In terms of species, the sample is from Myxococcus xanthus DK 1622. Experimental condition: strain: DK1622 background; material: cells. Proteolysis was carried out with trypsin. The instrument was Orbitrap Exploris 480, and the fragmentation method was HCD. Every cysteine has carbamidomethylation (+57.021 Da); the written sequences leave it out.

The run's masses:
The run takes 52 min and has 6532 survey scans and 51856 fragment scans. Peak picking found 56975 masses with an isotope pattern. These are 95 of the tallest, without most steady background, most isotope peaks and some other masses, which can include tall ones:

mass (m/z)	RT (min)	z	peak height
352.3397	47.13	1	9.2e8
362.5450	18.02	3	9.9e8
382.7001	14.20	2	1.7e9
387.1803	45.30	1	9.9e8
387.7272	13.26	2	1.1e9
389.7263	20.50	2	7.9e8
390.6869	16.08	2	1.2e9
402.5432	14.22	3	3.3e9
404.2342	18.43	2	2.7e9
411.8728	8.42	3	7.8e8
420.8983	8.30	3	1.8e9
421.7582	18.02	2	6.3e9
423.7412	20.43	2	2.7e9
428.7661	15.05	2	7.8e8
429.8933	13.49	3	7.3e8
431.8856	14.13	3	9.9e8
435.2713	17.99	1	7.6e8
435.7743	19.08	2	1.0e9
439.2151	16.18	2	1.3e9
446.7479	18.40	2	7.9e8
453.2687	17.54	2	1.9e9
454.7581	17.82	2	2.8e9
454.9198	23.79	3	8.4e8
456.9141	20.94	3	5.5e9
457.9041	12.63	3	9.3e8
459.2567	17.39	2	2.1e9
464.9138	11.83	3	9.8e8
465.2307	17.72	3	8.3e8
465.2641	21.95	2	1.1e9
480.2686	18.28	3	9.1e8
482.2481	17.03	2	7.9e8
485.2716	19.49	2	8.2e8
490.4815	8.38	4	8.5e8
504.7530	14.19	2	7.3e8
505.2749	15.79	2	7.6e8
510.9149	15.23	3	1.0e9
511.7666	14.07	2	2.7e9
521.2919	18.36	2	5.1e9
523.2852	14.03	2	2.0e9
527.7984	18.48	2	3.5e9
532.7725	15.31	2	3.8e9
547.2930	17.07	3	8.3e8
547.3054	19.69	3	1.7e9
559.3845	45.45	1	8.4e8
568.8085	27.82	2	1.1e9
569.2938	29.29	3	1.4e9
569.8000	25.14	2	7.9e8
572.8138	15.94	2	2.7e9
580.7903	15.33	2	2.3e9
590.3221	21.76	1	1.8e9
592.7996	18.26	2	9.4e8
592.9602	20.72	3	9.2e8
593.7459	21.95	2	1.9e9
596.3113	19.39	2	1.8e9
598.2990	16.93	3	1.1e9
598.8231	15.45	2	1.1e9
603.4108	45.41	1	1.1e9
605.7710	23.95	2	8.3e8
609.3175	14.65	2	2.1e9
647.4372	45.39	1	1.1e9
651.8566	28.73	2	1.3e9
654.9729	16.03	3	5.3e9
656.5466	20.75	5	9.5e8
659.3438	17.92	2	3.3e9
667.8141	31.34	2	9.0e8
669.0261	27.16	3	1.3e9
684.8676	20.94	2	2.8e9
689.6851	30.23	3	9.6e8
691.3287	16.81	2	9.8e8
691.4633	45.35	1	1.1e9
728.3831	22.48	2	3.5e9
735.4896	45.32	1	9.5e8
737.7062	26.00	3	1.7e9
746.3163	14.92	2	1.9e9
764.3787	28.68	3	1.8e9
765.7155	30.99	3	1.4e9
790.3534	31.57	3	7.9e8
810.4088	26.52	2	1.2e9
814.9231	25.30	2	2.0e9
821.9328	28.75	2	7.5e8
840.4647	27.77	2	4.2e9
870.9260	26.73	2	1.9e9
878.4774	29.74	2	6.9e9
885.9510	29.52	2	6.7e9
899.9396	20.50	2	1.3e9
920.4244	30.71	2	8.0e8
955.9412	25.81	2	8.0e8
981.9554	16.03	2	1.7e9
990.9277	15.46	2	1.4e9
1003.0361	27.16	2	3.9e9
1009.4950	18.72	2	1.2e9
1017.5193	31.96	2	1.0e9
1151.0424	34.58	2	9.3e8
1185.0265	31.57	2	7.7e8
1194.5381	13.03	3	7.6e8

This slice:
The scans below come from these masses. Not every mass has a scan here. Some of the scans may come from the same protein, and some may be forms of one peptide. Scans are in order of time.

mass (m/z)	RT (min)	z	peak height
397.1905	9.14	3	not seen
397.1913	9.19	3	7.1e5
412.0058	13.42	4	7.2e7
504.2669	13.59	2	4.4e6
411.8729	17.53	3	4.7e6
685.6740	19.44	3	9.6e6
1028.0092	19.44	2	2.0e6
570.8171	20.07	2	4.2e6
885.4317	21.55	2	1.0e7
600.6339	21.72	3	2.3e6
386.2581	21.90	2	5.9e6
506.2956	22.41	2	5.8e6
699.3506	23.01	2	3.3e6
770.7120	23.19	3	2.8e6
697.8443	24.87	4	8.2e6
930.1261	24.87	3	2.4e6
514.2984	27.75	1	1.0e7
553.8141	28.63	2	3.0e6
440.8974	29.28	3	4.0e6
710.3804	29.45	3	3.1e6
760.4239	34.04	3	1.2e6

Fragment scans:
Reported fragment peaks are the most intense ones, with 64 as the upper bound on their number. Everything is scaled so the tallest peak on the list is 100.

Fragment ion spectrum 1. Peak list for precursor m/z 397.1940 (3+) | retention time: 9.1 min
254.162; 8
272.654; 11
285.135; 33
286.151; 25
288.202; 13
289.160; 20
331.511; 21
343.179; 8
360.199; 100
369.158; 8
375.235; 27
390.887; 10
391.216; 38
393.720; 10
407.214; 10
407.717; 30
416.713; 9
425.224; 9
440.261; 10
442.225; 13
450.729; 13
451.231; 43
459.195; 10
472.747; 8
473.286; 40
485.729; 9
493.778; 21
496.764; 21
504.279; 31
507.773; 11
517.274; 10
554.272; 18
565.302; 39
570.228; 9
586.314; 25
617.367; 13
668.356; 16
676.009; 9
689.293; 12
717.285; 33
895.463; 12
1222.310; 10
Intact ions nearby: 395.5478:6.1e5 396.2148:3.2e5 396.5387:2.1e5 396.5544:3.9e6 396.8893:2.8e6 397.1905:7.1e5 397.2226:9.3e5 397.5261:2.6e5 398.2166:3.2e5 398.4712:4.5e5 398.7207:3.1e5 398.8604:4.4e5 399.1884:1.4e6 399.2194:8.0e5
Assigned peaks: 285.135 -> b2 | 289.160 -> y2 | 343.179 -> y3-17 | 360.199 -> y3 | 459.195 -> b4 | 473.286 -> y4 | 570.228 -> b5-18 | 689.293 -> a6 | 717.285 -> b6
ID: FHSSEELANR (90%)
Protein: Glycosyl transferase, group 2 family protein (MXAN_4619, Q1D3I6)

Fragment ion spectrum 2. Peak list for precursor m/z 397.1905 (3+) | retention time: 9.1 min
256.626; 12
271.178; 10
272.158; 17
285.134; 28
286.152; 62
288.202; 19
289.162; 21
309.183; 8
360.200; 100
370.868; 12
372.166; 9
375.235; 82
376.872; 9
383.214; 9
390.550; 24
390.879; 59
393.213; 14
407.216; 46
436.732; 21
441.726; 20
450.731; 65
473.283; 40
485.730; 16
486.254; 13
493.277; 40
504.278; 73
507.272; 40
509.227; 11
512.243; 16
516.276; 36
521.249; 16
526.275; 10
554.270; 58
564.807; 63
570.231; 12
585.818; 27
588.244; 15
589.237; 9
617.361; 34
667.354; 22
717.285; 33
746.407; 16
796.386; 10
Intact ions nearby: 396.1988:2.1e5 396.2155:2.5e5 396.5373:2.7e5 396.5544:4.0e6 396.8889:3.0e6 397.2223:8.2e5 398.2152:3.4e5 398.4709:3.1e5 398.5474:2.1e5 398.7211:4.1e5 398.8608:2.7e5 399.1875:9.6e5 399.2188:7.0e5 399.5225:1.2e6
The same precursor as scan 1 and at about the same time. The peaks in common include scan 1's b2, b6, y2, y3 and y4.
Assigned peaks: 285.134 -> b2 | 289.162 -> y2 | 360.200 -> y3 | 372.166 -> b3 | 473.283 -> y4 | 570.231 -> b5-18 | 588.244 -> b5 | 717.285 -> b6
ID: FHSSEELANR (99%)
Protein: Glycosyl transferase, group 2 family protein (MXAN_4619, Q1D3I6)
Likely interfering peptide: RREELESIR (3+), giving 288.202 -> y2 | 375.235 -> y3 | 504.278 -> y4 | 617.361 -> y5 | 746.407 -> y6

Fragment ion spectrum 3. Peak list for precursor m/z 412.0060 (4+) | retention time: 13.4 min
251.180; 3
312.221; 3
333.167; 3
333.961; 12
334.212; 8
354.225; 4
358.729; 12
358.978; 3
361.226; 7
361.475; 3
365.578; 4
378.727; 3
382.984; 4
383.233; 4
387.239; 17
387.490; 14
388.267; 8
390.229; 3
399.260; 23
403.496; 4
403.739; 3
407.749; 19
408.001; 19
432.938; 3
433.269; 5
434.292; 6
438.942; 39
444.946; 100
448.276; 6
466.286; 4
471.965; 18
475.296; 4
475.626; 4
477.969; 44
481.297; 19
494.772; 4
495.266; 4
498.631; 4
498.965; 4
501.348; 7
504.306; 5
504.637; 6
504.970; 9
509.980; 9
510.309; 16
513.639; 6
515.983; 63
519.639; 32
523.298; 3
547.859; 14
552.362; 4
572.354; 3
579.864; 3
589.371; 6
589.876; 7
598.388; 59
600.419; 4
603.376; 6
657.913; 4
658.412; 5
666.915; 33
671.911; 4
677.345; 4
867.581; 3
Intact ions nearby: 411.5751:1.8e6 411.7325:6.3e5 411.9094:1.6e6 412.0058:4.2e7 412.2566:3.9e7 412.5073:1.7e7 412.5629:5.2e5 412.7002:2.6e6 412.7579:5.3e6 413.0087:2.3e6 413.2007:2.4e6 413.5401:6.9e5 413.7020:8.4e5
Assigned peaks: none made
ID: no reliable match

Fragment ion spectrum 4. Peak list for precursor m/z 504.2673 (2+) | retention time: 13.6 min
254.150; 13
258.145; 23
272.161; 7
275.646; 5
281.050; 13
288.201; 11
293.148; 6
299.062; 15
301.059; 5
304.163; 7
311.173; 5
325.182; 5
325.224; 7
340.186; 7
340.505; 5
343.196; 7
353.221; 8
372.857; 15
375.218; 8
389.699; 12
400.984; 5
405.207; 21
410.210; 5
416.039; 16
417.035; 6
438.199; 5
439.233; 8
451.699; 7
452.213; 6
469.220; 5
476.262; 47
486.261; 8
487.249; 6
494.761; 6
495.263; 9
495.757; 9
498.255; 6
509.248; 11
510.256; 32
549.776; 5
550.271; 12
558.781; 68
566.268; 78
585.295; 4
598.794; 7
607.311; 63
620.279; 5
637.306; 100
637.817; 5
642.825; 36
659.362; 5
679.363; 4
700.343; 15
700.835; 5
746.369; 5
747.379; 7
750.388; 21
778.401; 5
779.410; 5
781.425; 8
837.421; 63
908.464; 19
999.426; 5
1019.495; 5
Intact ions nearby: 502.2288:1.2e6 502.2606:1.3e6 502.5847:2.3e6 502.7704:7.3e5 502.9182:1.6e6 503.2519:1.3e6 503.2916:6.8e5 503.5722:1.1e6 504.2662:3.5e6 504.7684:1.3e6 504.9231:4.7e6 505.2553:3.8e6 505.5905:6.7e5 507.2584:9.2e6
Assigned peaks: 254.150 -> internal-ASL-18 | 258.145 -> b3 | 272.161 -> internal-ASL | 343.196 -> internal-ASLA | 353.221 -> b4-18 | 410.210 -> y8-18^2 | 495.263 -> precursor-18^2 | 495.757 -> precursor-17^2 | 509.248 -> y4 | 566.268 -> y5 | 620.279 -> y6-17 | 637.306 -> y6 | 750.388 -> y7 | 837.421 -> y8 | 908.464 -> y9
ID: VASLAGGYNR (99%)
Protein: Molybdopterin-synthase adenylyltransferase (MXAN_2588, Q1D966)

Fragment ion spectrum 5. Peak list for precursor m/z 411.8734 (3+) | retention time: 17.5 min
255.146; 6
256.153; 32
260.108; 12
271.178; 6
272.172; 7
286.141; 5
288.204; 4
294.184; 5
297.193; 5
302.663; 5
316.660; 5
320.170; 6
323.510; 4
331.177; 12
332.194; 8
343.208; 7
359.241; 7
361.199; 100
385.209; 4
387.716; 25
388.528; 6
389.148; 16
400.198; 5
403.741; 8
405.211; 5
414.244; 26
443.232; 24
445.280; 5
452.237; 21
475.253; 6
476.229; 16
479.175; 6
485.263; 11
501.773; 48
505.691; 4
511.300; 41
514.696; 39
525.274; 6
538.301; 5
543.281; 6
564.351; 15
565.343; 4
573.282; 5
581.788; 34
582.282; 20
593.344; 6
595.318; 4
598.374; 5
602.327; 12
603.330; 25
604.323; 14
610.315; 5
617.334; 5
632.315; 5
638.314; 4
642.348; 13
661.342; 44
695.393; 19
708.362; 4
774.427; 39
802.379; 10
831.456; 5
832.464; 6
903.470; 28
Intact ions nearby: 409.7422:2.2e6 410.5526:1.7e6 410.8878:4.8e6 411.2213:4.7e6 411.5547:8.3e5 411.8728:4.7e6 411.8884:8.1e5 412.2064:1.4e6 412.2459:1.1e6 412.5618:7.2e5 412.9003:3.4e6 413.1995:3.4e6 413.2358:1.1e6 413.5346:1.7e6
Assigned peaks: 260.108 -> internal-CV | 302.663 -> y4^2 | 331.177 -> y5^2 | 361.199 -> y2 | 387.716 -> y6^2 | 389.148 -> internal-CVE | 443.232 -> y7-18^2 | 452.237 -> y7^2 | 476.229 -> y3 | 501.773 -> y8^2 | 581.788 -> y9^2 | 604.323 -> y4 | 661.342 -> y5 | 774.427 -> y6 | 903.470 -> y7
ID: ACVELGKDWR (99%)
Protein: ATP-dependent protease subunit HslV (hslV, Q1D802)

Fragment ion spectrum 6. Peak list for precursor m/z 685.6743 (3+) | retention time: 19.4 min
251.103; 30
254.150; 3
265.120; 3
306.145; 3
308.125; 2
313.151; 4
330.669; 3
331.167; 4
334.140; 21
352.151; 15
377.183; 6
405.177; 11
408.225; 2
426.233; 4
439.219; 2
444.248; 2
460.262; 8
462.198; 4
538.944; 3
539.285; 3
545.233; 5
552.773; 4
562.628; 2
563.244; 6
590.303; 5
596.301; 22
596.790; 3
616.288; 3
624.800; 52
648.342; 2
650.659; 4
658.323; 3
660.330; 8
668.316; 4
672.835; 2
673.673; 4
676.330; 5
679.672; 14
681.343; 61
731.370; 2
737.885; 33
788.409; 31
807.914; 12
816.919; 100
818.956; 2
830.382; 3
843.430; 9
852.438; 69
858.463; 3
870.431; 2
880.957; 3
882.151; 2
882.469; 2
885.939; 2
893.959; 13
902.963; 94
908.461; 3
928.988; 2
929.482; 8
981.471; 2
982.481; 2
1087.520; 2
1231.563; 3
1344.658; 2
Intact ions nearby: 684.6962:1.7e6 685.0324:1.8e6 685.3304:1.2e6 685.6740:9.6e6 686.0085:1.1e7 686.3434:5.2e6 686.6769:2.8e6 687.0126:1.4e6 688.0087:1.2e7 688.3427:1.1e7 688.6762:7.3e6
Assigned peaks: 251.103 -> b2 | 265.120 -> internal-YT | 334.140 -> b3-18 | 352.151 -> b3 | 405.177 -> b4-18 | 460.262 -> y3 | 462.198 -> b5-18 | 552.773 -> y10^2 | 563.244 -> b6-18 | 616.288 -> y12-17^2 | 624.800 -> y12^2 | 672.835 -> y13-17^2 | 676.330 -> b7-18 | 679.672 -> precursor-18^3 | 681.343 -> y13^2 | 737.885 -> y14^2 | 788.409 -> y15^2 | 807.914 -> y16-18^2 | 816.919 -> y16^2 | 830.382 -> y7-17 | 843.430 -> y17-18^2 | 852.438 -> y17^2 | 893.959 -> y18-18^2 | 902.963 -> y18^2 | 1087.520 -> y10-17 | 1231.563 -> y12-17 | 1344.658 -> y13-17
ID: SYTAGTILGSGTVSNADRER (90%)
Protein: Fumarylacetoacetate hydrolase (MXAN_6349, Q1CYQ0)

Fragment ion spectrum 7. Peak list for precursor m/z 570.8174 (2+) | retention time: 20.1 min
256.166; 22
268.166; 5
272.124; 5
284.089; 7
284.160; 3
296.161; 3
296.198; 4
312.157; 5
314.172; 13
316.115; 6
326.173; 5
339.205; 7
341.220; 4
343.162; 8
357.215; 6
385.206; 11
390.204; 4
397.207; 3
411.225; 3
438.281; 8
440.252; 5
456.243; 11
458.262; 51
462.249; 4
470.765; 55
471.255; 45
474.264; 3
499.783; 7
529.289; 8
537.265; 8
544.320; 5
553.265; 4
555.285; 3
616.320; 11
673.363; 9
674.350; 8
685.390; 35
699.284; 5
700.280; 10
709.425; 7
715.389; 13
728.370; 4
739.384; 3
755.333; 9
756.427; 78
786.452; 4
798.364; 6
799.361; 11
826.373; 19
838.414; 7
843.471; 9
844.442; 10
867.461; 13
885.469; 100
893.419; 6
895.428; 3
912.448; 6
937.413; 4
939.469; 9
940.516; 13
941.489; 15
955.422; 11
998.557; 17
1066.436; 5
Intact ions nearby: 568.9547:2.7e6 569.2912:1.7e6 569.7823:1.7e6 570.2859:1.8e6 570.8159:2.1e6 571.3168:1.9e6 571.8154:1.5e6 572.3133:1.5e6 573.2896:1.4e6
Assigned peaks: 256.166 -> b3 | 296.161 -> internal-AIE-18 | 312.157 -> internal-PDV | 314.172 -> internal-AIE | 357.215 -> a4 | 385.206 -> b4 | 440.252 -> y4-18 | 456.243 -> b5 | 458.262 -> y4 | 499.783 -> y9^2 | 685.390 -> y6 | 756.427 -> y7 | 867.461 -> y8-18 | 885.469 -> y8 | 998.557 -> y9
ID: AAIEALNPDVK (99%)
Protein: Molybdopterin-synthase adenylyltransferase (MXAN_2588, Q1D966)

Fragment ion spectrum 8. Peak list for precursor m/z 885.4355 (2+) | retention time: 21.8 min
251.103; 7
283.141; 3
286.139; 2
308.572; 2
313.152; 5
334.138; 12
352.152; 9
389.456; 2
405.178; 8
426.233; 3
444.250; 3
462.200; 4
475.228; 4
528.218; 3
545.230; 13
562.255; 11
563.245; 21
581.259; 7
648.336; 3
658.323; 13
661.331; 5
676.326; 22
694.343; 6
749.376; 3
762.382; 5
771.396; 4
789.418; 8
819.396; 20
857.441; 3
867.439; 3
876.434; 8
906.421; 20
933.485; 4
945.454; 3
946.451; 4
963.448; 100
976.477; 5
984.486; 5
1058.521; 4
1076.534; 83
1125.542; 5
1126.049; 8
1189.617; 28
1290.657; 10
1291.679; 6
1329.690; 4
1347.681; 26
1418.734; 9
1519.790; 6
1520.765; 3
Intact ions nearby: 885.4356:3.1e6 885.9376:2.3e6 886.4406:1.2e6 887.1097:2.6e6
Assigned peaks: 251.103 -> b2 | 334.138 -> b3-18 | 352.152 -> b3 | 405.178 -> b4-18 | 462.200 -> b5-18 | 475.228 -> y4 | 545.230 -> y5-17 | 562.255 -> y5 | 563.245 -> b6-18 | 581.259 -> b6 | 661.331 -> y6 | 676.326 -> b7-18 | 694.343 -> b7 | 762.382 -> y7 | 789.418 -> b8-18 | 819.396 -> y8 | 876.434 -> precursor-18^2 | 906.421 -> y9 | 933.485 -> b10-18 | 945.454 -> y10-18 | 963.448 -> y10 | 1058.521 -> y11-18 | 1076.534 -> y11 | 1189.617 -> y12 | 1290.657 -> y13 | 1329.690 -> y14-18 | 1347.681 -> y14 | 1418.734 -> y15 | 1519.790 -> y16
ID: SYTAGTILGSGTVSNADR (99%)
Protein: Fumarylacetoacetate hydrolase (MXAN_6349, Q1CYQ0)

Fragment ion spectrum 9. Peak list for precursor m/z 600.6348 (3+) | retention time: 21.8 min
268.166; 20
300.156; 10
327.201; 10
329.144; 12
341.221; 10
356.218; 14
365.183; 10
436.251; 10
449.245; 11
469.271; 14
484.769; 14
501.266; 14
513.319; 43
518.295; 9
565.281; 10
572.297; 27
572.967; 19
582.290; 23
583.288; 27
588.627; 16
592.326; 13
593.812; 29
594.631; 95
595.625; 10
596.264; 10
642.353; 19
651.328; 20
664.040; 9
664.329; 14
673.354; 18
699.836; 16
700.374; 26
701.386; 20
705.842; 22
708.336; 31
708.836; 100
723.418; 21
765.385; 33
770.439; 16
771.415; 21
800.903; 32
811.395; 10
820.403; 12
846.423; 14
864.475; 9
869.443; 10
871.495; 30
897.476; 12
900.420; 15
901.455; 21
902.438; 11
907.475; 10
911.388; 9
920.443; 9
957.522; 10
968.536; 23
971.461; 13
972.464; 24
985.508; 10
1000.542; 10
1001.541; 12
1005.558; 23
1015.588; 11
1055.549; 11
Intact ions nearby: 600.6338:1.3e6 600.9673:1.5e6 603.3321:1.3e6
Assigned peaks: 300.156 -> internal-ALD | 436.251 -> y7^2 | 513.319 -> y4 | 593.812 -> y9^2 | 594.631 -> precursor-18^3 | 596.264 -> b6-18 | 642.353 -> y5 | 651.328 -> y10^2 | 699.836 -> y11-18^2 | 708.836 -> y11^2 | 765.385 -> y12^2 | 770.439 -> y6 | 800.903 -> y13^2 | 871.495 -> y7 | 911.388 -> b8-18 | 1000.542 -> y8 | 1001.541 -> y8 13C
ID: QAALDDWETKEPQLR (99%)
Protein: Fumarylacetoacetate hydrolase (MXAN_6349, Q1CYQ0)

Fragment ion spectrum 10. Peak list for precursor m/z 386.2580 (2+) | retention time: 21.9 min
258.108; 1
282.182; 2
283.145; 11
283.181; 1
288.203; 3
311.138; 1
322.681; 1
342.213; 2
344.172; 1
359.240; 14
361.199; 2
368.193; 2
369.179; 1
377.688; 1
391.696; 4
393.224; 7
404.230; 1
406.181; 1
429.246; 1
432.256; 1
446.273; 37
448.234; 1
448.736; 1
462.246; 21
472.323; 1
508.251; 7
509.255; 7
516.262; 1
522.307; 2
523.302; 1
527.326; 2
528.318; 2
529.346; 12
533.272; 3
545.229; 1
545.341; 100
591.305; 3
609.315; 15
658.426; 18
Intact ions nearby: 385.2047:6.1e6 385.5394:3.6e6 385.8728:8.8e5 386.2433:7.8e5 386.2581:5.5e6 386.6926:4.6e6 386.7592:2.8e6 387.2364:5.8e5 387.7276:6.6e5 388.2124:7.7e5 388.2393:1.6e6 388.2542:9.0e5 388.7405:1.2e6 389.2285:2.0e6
Assigned peaks: 342.213 -> y3-17 | 359.240 -> y3 | 429.246 -> y4-17 | 446.273 -> y4 | 527.326 -> y5-18 | 528.318 -> y5-17 | 545.341 -> y5 | 658.426 -> y6
ID: LLVSIAR (85%)
Protein: Tat (Twin-arginine translocation) pathway signal sequence domain protein (MXAN_5487, Q1D143)

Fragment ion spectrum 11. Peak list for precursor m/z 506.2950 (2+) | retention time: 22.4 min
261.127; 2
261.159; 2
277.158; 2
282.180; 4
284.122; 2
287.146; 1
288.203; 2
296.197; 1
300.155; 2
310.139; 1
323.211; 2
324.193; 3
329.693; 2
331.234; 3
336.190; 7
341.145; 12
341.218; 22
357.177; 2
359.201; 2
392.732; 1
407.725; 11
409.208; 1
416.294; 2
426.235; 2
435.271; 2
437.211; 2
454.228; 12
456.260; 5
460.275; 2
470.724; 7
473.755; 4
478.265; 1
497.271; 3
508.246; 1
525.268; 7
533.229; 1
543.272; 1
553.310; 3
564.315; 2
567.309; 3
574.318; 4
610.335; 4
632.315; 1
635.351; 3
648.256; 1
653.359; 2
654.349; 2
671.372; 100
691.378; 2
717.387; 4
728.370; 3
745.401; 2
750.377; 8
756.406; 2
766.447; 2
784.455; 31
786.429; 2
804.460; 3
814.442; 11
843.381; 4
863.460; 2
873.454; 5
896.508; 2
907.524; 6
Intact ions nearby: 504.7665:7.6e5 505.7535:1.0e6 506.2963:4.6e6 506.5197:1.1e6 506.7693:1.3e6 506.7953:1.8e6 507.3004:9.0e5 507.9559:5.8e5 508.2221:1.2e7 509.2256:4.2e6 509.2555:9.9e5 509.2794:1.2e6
Assigned peaks: 323.211 -> b3-18 | 324.193 -> b3-17 | 331.234 -> y3 | 336.190 -> y6^2 | 341.145 -> internal-PNE | 341.218 -> b3 | 357.177 -> internal-NEL | 392.732 -> y7^2 | 454.228 -> internal-IPNE | 460.275 -> y4 | 525.268 -> internal-PNELA | 574.318 -> y5 | 653.359 -> y6-18 | 654.349 -> y6-17 | 671.372 -> y6 | 766.447 -> y7-18 | 784.455 -> y7
ID: NLIPNELAK (99%)
Protein: Fumarylacetoacetate hydrolase (MXAN_6349, Q1CYQ0)

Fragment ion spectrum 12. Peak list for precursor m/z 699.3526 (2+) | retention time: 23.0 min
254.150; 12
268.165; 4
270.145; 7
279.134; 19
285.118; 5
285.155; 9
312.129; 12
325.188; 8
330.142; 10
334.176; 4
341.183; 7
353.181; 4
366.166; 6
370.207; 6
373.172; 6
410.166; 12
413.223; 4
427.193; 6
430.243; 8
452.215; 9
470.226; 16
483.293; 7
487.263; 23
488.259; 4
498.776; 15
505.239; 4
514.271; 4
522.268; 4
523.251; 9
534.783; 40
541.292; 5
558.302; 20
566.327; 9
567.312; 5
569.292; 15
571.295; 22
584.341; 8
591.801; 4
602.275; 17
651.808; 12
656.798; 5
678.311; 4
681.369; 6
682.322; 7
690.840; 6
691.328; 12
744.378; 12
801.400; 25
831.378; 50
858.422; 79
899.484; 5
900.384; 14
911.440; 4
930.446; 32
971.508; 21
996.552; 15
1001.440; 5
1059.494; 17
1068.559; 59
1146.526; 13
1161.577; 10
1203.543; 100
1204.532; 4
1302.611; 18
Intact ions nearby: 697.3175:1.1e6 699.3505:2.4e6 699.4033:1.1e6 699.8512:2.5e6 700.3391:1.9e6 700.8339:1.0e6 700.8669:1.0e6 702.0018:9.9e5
Assigned peaks: 268.165 -> internal-PLG | 312.129 -> b4-18 | 325.188 -> internal-NPL | 330.142 -> b4 | 410.166 -> b5-17 | 427.193 -> b5 | 430.243 -> y4 | 487.263 -> y5 | 522.268 -> b6-18 | 523.251 -> b6-17 | 534.783 -> y11^2 | 558.302 -> y6 | 591.801 -> y12^2 | 690.840 -> precursor-17^2 | 744.378 -> y7 | 801.400 -> y8 | 858.422 -> y9 | 911.440 -> b10 | 971.508 -> y10 | 1068.559 -> y11
ID: AGSNPLGGWAGPGTR (99%)
Protein: Tat (Twin-arginine translocation) pathway signal sequence domain protein (MXAN_5487, Q1D143)

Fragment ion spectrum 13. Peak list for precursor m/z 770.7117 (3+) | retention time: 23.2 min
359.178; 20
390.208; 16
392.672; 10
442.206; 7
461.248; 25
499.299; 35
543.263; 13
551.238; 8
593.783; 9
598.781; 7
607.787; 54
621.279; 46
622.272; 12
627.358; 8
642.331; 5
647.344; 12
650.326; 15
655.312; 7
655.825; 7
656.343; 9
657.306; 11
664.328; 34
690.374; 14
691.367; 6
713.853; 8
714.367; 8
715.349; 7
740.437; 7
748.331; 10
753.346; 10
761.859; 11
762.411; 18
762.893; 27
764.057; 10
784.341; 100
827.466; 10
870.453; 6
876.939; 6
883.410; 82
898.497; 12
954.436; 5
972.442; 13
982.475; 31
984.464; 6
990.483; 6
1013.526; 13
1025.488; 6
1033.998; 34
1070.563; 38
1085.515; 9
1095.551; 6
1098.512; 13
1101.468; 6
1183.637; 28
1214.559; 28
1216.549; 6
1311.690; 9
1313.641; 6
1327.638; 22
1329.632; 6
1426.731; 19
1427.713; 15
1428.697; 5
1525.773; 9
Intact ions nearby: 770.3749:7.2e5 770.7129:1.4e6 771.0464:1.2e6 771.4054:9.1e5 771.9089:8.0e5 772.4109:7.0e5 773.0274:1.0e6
Assigned peaks: 390.208 -> y4 | 392.672 -> y7^2 | 442.206 -> y8^2 | 461.248 -> y5 | 543.263 -> b9^2 | 598.781 -> b10-18^2 | 607.787 -> b10^2 | 621.279 -> y6 | 655.312 -> b11-18^2 | 655.825 -> b11-17^2 | 664.328 -> b11^2 | 713.853 -> b12^2 | 784.341 -> y7 | 883.410 -> y8 | 982.475 -> y9 | 990.483 -> y17^2 | 1025.488 -> y18-17^2 | 1033.998 -> y18^2 | 1085.515 -> b9 | 1095.551 -> y10 | 1098.512 -> y19^2 | 1214.559 -> b10 | 1327.638 -> b11 | 1426.731 -> b12 | 1525.773 -> b13
ID: IESQVQRDEELVVYCAGGTR selected as M+1 (99%)
Protein: Molybdopterin-synthase adenylyltransferase (MXAN_2588, Q1D966)

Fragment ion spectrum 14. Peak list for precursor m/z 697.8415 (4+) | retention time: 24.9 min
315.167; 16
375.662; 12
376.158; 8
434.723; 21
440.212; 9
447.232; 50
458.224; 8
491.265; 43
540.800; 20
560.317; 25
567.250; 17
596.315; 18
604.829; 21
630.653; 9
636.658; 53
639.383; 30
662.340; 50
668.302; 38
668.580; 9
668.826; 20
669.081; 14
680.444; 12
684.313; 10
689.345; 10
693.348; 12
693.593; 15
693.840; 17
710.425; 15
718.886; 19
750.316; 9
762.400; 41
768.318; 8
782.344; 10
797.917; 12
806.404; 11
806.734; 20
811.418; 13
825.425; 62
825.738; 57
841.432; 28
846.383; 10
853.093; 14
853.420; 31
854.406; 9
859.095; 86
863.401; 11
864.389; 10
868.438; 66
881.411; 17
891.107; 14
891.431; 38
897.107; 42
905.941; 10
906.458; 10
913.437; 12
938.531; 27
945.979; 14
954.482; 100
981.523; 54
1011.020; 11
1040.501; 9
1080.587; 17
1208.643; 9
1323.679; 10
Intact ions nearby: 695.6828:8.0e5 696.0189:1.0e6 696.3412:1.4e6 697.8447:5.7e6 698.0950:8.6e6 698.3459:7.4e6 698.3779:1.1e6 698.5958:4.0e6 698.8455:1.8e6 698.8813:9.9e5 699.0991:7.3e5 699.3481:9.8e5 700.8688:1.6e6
Assigned peaks: 315.167 -> b3 | 375.662 -> b8-18^2 | 376.158 -> b8-17^2 | 434.723 -> y9^2 | 447.232 -> y5 | 491.265 -> y10^2 | 540.800 -> y11^2 | 560.317 -> y6 | 596.315 -> y12-17^2 | 604.829 -> y12^2 | 636.658 -> y19^3 | 662.340 -> y13^2 | 668.302 -> b14-17^2 | 693.348 -> precursor-18^4 | 693.593 -> precursor-17^4 | 693.840 -> precursor-17^4 13C | 718.886 -> y14^2 | 750.316 -> b8-18 | 762.400 -> y15^2 | 782.344 -> b16-17^2 | 797.917 -> y16^2 | 806.404 -> y24^3 | 806.734 -> y24^3 13C | 811.418 -> y8 | 841.432 -> y17^2 | 846.383 -> b17-17^2 | 853.420 -> a9 | 859.095 -> y26^3 | 863.401 -> b9-18 | 864.389 -> b9-17 | 868.438 -> y9 | 881.411 -> b9 | 897.107 -> y27^3 | 945.979 -> y19-17^2 | 954.482 -> y19^2 | 981.523 -> y10 | 1011.020 -> y20^2 | 1080.587 -> y11 | 1208.643 -> y12 | 1323.679 -> y13
ID: VNTGSGDHLPESASLDQVLGNHIGGGTR (90%)
Protein: Tat (Twin-arginine translocation) pathway signal sequence domain protein (MXAN_5487, Q1D143)

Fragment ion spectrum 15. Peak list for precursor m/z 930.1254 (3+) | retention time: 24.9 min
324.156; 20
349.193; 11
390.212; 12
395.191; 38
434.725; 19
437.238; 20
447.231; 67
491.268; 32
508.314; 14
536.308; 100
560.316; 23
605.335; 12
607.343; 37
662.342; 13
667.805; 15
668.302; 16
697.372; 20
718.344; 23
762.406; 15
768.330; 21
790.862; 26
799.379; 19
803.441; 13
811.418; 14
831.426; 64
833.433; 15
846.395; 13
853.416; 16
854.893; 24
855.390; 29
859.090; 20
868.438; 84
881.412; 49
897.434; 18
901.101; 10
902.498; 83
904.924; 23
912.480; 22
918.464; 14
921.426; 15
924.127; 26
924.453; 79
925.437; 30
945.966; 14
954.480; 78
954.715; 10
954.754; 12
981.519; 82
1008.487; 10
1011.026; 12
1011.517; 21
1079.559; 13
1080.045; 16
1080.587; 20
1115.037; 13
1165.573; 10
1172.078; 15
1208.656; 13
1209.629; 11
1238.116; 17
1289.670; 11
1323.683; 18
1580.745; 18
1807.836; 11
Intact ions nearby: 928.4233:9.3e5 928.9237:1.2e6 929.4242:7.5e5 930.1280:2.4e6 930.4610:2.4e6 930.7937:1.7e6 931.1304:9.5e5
The same neutral mass as scan 14, in a different charge state and at about the same time. The peaks in common include that scan's y11, y12, y13, y13^2, y15^2, y19^2, y20^2 and y26^3.
Assigned peaks: 349.193 -> y7^2 | 390.212 -> y4 | 434.725 -> y9^2 | 447.231 -> y5 | 491.268 -> y10^2 | 560.316 -> y6 | 662.342 -> y13^2 | 667.805 -> b14-18^2 | 668.302 -> b14-17^2 | 697.372 -> y7 | 762.406 -> y15^2 | 768.330 -> b8 | 790.862 -> b16^2 | 811.418 -> y8 | 846.395 -> b17-17^2 | 853.416 -> a9 | 854.893 -> b17^2 | 855.390 -> b17^2 13C | 859.090 -> y26^3 | 868.438 -> y9 | 881.412 -> b9 | 897.434 -> y18-17^2 | 924.127 -> precursor-18^3 | 924.453 -> precursor-17^3 | 945.966 -> y19-17^2 | 954.480 -> y19^2 | 981.519 -> y10 | 1011.026 -> y20^2 | 1079.559 -> y21^2 | 1080.587 -> y11 | 1115.037 -> b22^2 | 1165.573 -> y23^2 | 1208.656 -> y12 | 1323.683 -> y13 | 1580.745 -> b16 | 1807.836 -> b18
ID: VNTGSGDHLPESASLDQVLGNHIGGGTR (99%)
Protein: Tat (Twin-arginine translocation) pathway signal sequence domain protein (MXAN_5487, Q1D143)

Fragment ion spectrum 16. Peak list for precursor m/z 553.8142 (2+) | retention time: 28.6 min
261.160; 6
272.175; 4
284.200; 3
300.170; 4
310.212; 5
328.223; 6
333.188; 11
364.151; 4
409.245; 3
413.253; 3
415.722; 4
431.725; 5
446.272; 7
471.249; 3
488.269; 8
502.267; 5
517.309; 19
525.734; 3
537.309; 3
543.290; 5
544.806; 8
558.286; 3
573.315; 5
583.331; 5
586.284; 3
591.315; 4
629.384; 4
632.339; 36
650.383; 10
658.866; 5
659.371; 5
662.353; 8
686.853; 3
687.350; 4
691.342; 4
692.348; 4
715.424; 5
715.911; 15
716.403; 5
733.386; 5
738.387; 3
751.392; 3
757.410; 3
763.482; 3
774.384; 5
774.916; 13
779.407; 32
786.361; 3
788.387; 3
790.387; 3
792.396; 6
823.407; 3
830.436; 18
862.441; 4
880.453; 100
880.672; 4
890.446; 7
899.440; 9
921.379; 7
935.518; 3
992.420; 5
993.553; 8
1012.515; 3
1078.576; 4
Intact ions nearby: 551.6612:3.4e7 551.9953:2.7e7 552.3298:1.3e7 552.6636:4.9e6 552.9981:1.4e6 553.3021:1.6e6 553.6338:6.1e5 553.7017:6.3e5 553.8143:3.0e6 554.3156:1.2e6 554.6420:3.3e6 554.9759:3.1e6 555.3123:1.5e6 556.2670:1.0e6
Assigned peaks: 310.212 -> b3-18 | 328.223 -> b3 | 333.188 -> y3 | 364.151 -> internal-TFD | 431.725 -> y8-18^2 | 446.272 -> y4 | 488.269 -> y9-18^2 | 517.309 -> y5 | 544.806 -> precursor-18^2 | 632.339 -> y6 | 779.407 -> y7 | 862.441 -> y8-18 | 880.453 -> y8
ID: LLTFDALGTR (99%)
Protein: Molybdopterin-synthase adenylyltransferase (MXAN_2588, Q1D966)

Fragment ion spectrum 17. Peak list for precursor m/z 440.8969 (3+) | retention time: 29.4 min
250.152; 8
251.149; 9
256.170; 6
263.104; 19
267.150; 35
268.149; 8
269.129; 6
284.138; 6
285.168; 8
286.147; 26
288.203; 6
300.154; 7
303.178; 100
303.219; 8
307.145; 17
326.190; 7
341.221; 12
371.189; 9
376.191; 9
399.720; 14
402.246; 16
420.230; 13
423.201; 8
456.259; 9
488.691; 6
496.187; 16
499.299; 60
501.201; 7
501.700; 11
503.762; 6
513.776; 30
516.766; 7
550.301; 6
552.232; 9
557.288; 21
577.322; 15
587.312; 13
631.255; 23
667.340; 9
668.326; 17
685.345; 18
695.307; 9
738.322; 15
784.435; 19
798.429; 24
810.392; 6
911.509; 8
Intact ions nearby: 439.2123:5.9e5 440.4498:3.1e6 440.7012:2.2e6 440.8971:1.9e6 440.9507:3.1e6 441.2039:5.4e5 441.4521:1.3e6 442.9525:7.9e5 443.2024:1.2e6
Assigned peaks: 267.150 -> a2 | 307.145 -> y2 | 376.191 -> internal-FDL | 399.720 -> y6^2 | 420.230 -> y3 | 456.259 -> y7^2 | 513.776 -> y8^2 | 557.288 -> y4 | 587.312 -> y9^2 | 668.326 -> y5-17 | 685.345 -> y5 | 798.429 -> y6 | 911.509 -> y7
ID: FFDLIQHLCK (99%)
Protein: Fumarylacetoacetate hydrolase (MXAN_6349, Q1CYQ0)

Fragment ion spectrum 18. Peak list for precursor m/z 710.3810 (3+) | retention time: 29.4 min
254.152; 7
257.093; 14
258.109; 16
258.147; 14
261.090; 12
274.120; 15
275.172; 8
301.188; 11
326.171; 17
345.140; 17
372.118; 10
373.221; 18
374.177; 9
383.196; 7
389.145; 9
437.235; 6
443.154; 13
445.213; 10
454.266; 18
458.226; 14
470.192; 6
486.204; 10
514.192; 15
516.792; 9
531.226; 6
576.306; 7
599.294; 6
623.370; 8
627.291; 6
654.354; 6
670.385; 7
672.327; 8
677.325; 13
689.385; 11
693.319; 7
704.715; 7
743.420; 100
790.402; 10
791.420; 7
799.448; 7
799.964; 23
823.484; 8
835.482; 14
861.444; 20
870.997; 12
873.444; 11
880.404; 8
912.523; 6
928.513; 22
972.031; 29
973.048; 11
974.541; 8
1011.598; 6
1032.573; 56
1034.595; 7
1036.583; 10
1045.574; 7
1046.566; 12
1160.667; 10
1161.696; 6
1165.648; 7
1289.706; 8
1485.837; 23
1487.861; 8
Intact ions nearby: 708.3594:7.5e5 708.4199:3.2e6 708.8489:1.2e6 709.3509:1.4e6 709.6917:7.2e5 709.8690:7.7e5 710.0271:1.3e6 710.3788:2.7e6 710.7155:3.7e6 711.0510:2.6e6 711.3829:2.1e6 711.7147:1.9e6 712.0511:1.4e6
Assigned peaks: 258.109 -> internal-EQ | 258.147 -> y2-17 | 274.120 -> b2 | 275.172 -> y2 | 326.171 -> internal-PVE | 345.140 -> internal-SDAA | 373.221 -> internal-KPF | 389.145 -> b3 | 454.266 -> internal-PVEK | 458.226 -> y4-17 | 516.792 -> y9^2 | 531.226 -> b5 | 576.306 -> y5 | 689.385 -> y6 | 704.715 -> precursor-17^3 | 743.420 -> y13^2 | 799.964 -> y14^2 | 835.482 -> y15^2 | 870.997 -> y16^2 | 928.513 -> y17^2 | 972.031 -> y18^2 | 1032.573 -> y9 | 1160.667 -> y10 | 1289.706 -> y11 | 1485.837 -> y13
ID: WSDAALPVEKPFVLTAEQK (99%)
Protein: Molybdopterin-synthase adenylyltransferase (MXAN_2588, Q1D966)
Likely interfering peptide: MELAIALGDATTGR (2+), giving 261.090 -> b2 | 374.177 -> b3 | 445.213 -> b4 | 677.325 -> y7 | 790.402 -> y8 | 861.444 -> y9

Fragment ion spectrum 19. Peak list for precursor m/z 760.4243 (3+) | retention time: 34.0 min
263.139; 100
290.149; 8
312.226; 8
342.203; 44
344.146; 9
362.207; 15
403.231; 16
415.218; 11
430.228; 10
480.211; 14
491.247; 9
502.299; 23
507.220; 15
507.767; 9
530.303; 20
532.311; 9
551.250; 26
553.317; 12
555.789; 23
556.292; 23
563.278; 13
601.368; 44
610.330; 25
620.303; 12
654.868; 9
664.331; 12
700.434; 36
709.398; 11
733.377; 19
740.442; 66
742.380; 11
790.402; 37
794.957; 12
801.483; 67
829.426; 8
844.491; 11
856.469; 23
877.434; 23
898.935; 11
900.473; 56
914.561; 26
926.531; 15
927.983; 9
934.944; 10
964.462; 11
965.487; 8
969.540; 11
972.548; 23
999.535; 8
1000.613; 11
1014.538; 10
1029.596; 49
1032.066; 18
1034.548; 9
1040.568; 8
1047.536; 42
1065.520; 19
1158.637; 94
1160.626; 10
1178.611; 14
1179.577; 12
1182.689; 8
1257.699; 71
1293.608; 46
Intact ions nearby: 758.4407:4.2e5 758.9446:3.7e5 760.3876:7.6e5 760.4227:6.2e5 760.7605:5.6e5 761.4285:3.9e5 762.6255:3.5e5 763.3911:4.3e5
Assigned peaks: 312.226 -> b3 | 563.278 -> y5 | 733.377 -> y7 | 790.402 -> y8 | 877.434 -> y9 | 927.983 -> y18^2 | 964.462 -> y10 | 1000.613 -> b9 | 1065.520 -> y11
ID: IVVLPHLDLLTTSSGGLTSEAR (90%)
Protein: ATP-dependent metalloprotease, FtsH family (MXAN_2898, Q1D8B4)
Likely interfering peptide: IIDMFCPIGLGQR (2+), giving 342.203 -> b3 | 530.303 -> y5 | 740.442 -> y7 | 900.473 -> y8 | 1047.536 -> y9 | 1293.608 -> y11

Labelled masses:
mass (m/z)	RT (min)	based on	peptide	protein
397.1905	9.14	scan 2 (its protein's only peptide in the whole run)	FHSSEELANR	Glycosyl transferase, group 2 family protein (Q1D3I6) (rests on one peptide)
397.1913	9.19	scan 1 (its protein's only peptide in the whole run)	FHSSEELANR	Glycosyl transferase, group 2 family protein (Q1D3I6) (rests on one peptide)
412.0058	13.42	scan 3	no label	-
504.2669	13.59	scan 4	VASLAGGYNR	Molybdopterin-synthase adenylyltransferase (Q1D966)
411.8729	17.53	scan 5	ACVELGKDWR	hslV
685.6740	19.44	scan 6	SYTAGTILGSGTVSNADRER	Fumarylacetoacetate hydrolase (Q1CYQ0)
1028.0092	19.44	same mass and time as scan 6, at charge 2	SYTAGTILGSGTVSNADRER	Fumarylacetoacetate hydrolase (Q1CYQ0)
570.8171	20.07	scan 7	AAIEALNPDVK	Molybdopterin-synthase adenylyltransferase (Q1D966)
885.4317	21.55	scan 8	SYTAGTILGSGTVSNADR	Fumarylacetoacetate hydrolase (Q1CYQ0)
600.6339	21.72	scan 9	QAALDDWETKEPQLR	Fumarylacetoacetate hydrolase (Q1CYQ0)
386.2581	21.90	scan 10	LLVSIAR	Tat (Twin-arginine translocation) pathway signal sequence domain protein (Q1D143)
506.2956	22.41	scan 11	NLIPNELAK	Fumarylacetoacetate hydrolase (Q1CYQ0)
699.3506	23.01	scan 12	AGSNPLGGWAGPGTR	Tat (Twin-arginine translocation) pathway signal sequence domain protein (Q1D143)
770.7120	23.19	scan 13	IESQVQRDEELVVYCAGGTR selected as M+1	Molybdopterin-synthase adenylyltransferase (Q1D966)
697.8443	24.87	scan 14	VNTGSGDHLPESASLDQVLGNHIGGGTR	Tat (Twin-arginine translocation) pathway signal sequence domain protein (Q1D143)
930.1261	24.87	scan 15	VNTGSGDHLPESASLDQVLGNHIGGGTR	Tat (Twin-arginine translocation) pathway signal sequence domain protein (Q1D143)
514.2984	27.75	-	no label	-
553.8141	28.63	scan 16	LLTFDALGTR	Molybdopterin-synthase adenylyltransferase (Q1D966)
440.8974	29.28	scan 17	FFDLIQHLCK	Fumarylacetoacetate hydrolase (Q1CYQ0)
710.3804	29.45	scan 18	WSDAALPVEKPFVLTAEQK	Molybdopterin-synthase adenylyltransferase (Q1D966)
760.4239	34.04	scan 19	IVVLPHLDLLTTSSGGLTSEAR	ATP-dependent metalloprotease, FtsH family (Q1D8B4)

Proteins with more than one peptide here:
- Scans 4, 7, 13, 16 and 18: 5 peptides of Molybdopterin-synthase adenylyltransferase (MXAN_2588, Q1D966). These scans cover residues 76-95, 111-139, 222-232 and 354-363 of its 399 residues.
- Scans 6, 8, 9, 11 and 17: 5 peptides of Fumarylacetoacetate hydrolase (MXAN_6349, Q1CYQ0). These scans cover residues 36-50, 175-183, 241-250 and 253-272 of its 326 residues.
- Scans 10, 12, 14 and 15: 3 peptides of Tat (Twin-arginine translocation) pathway signal sequence domain protein (MXAN_5487, Q1D143). These scans cover residues 117-144, 426-440 and 450-456 of its 478 residues.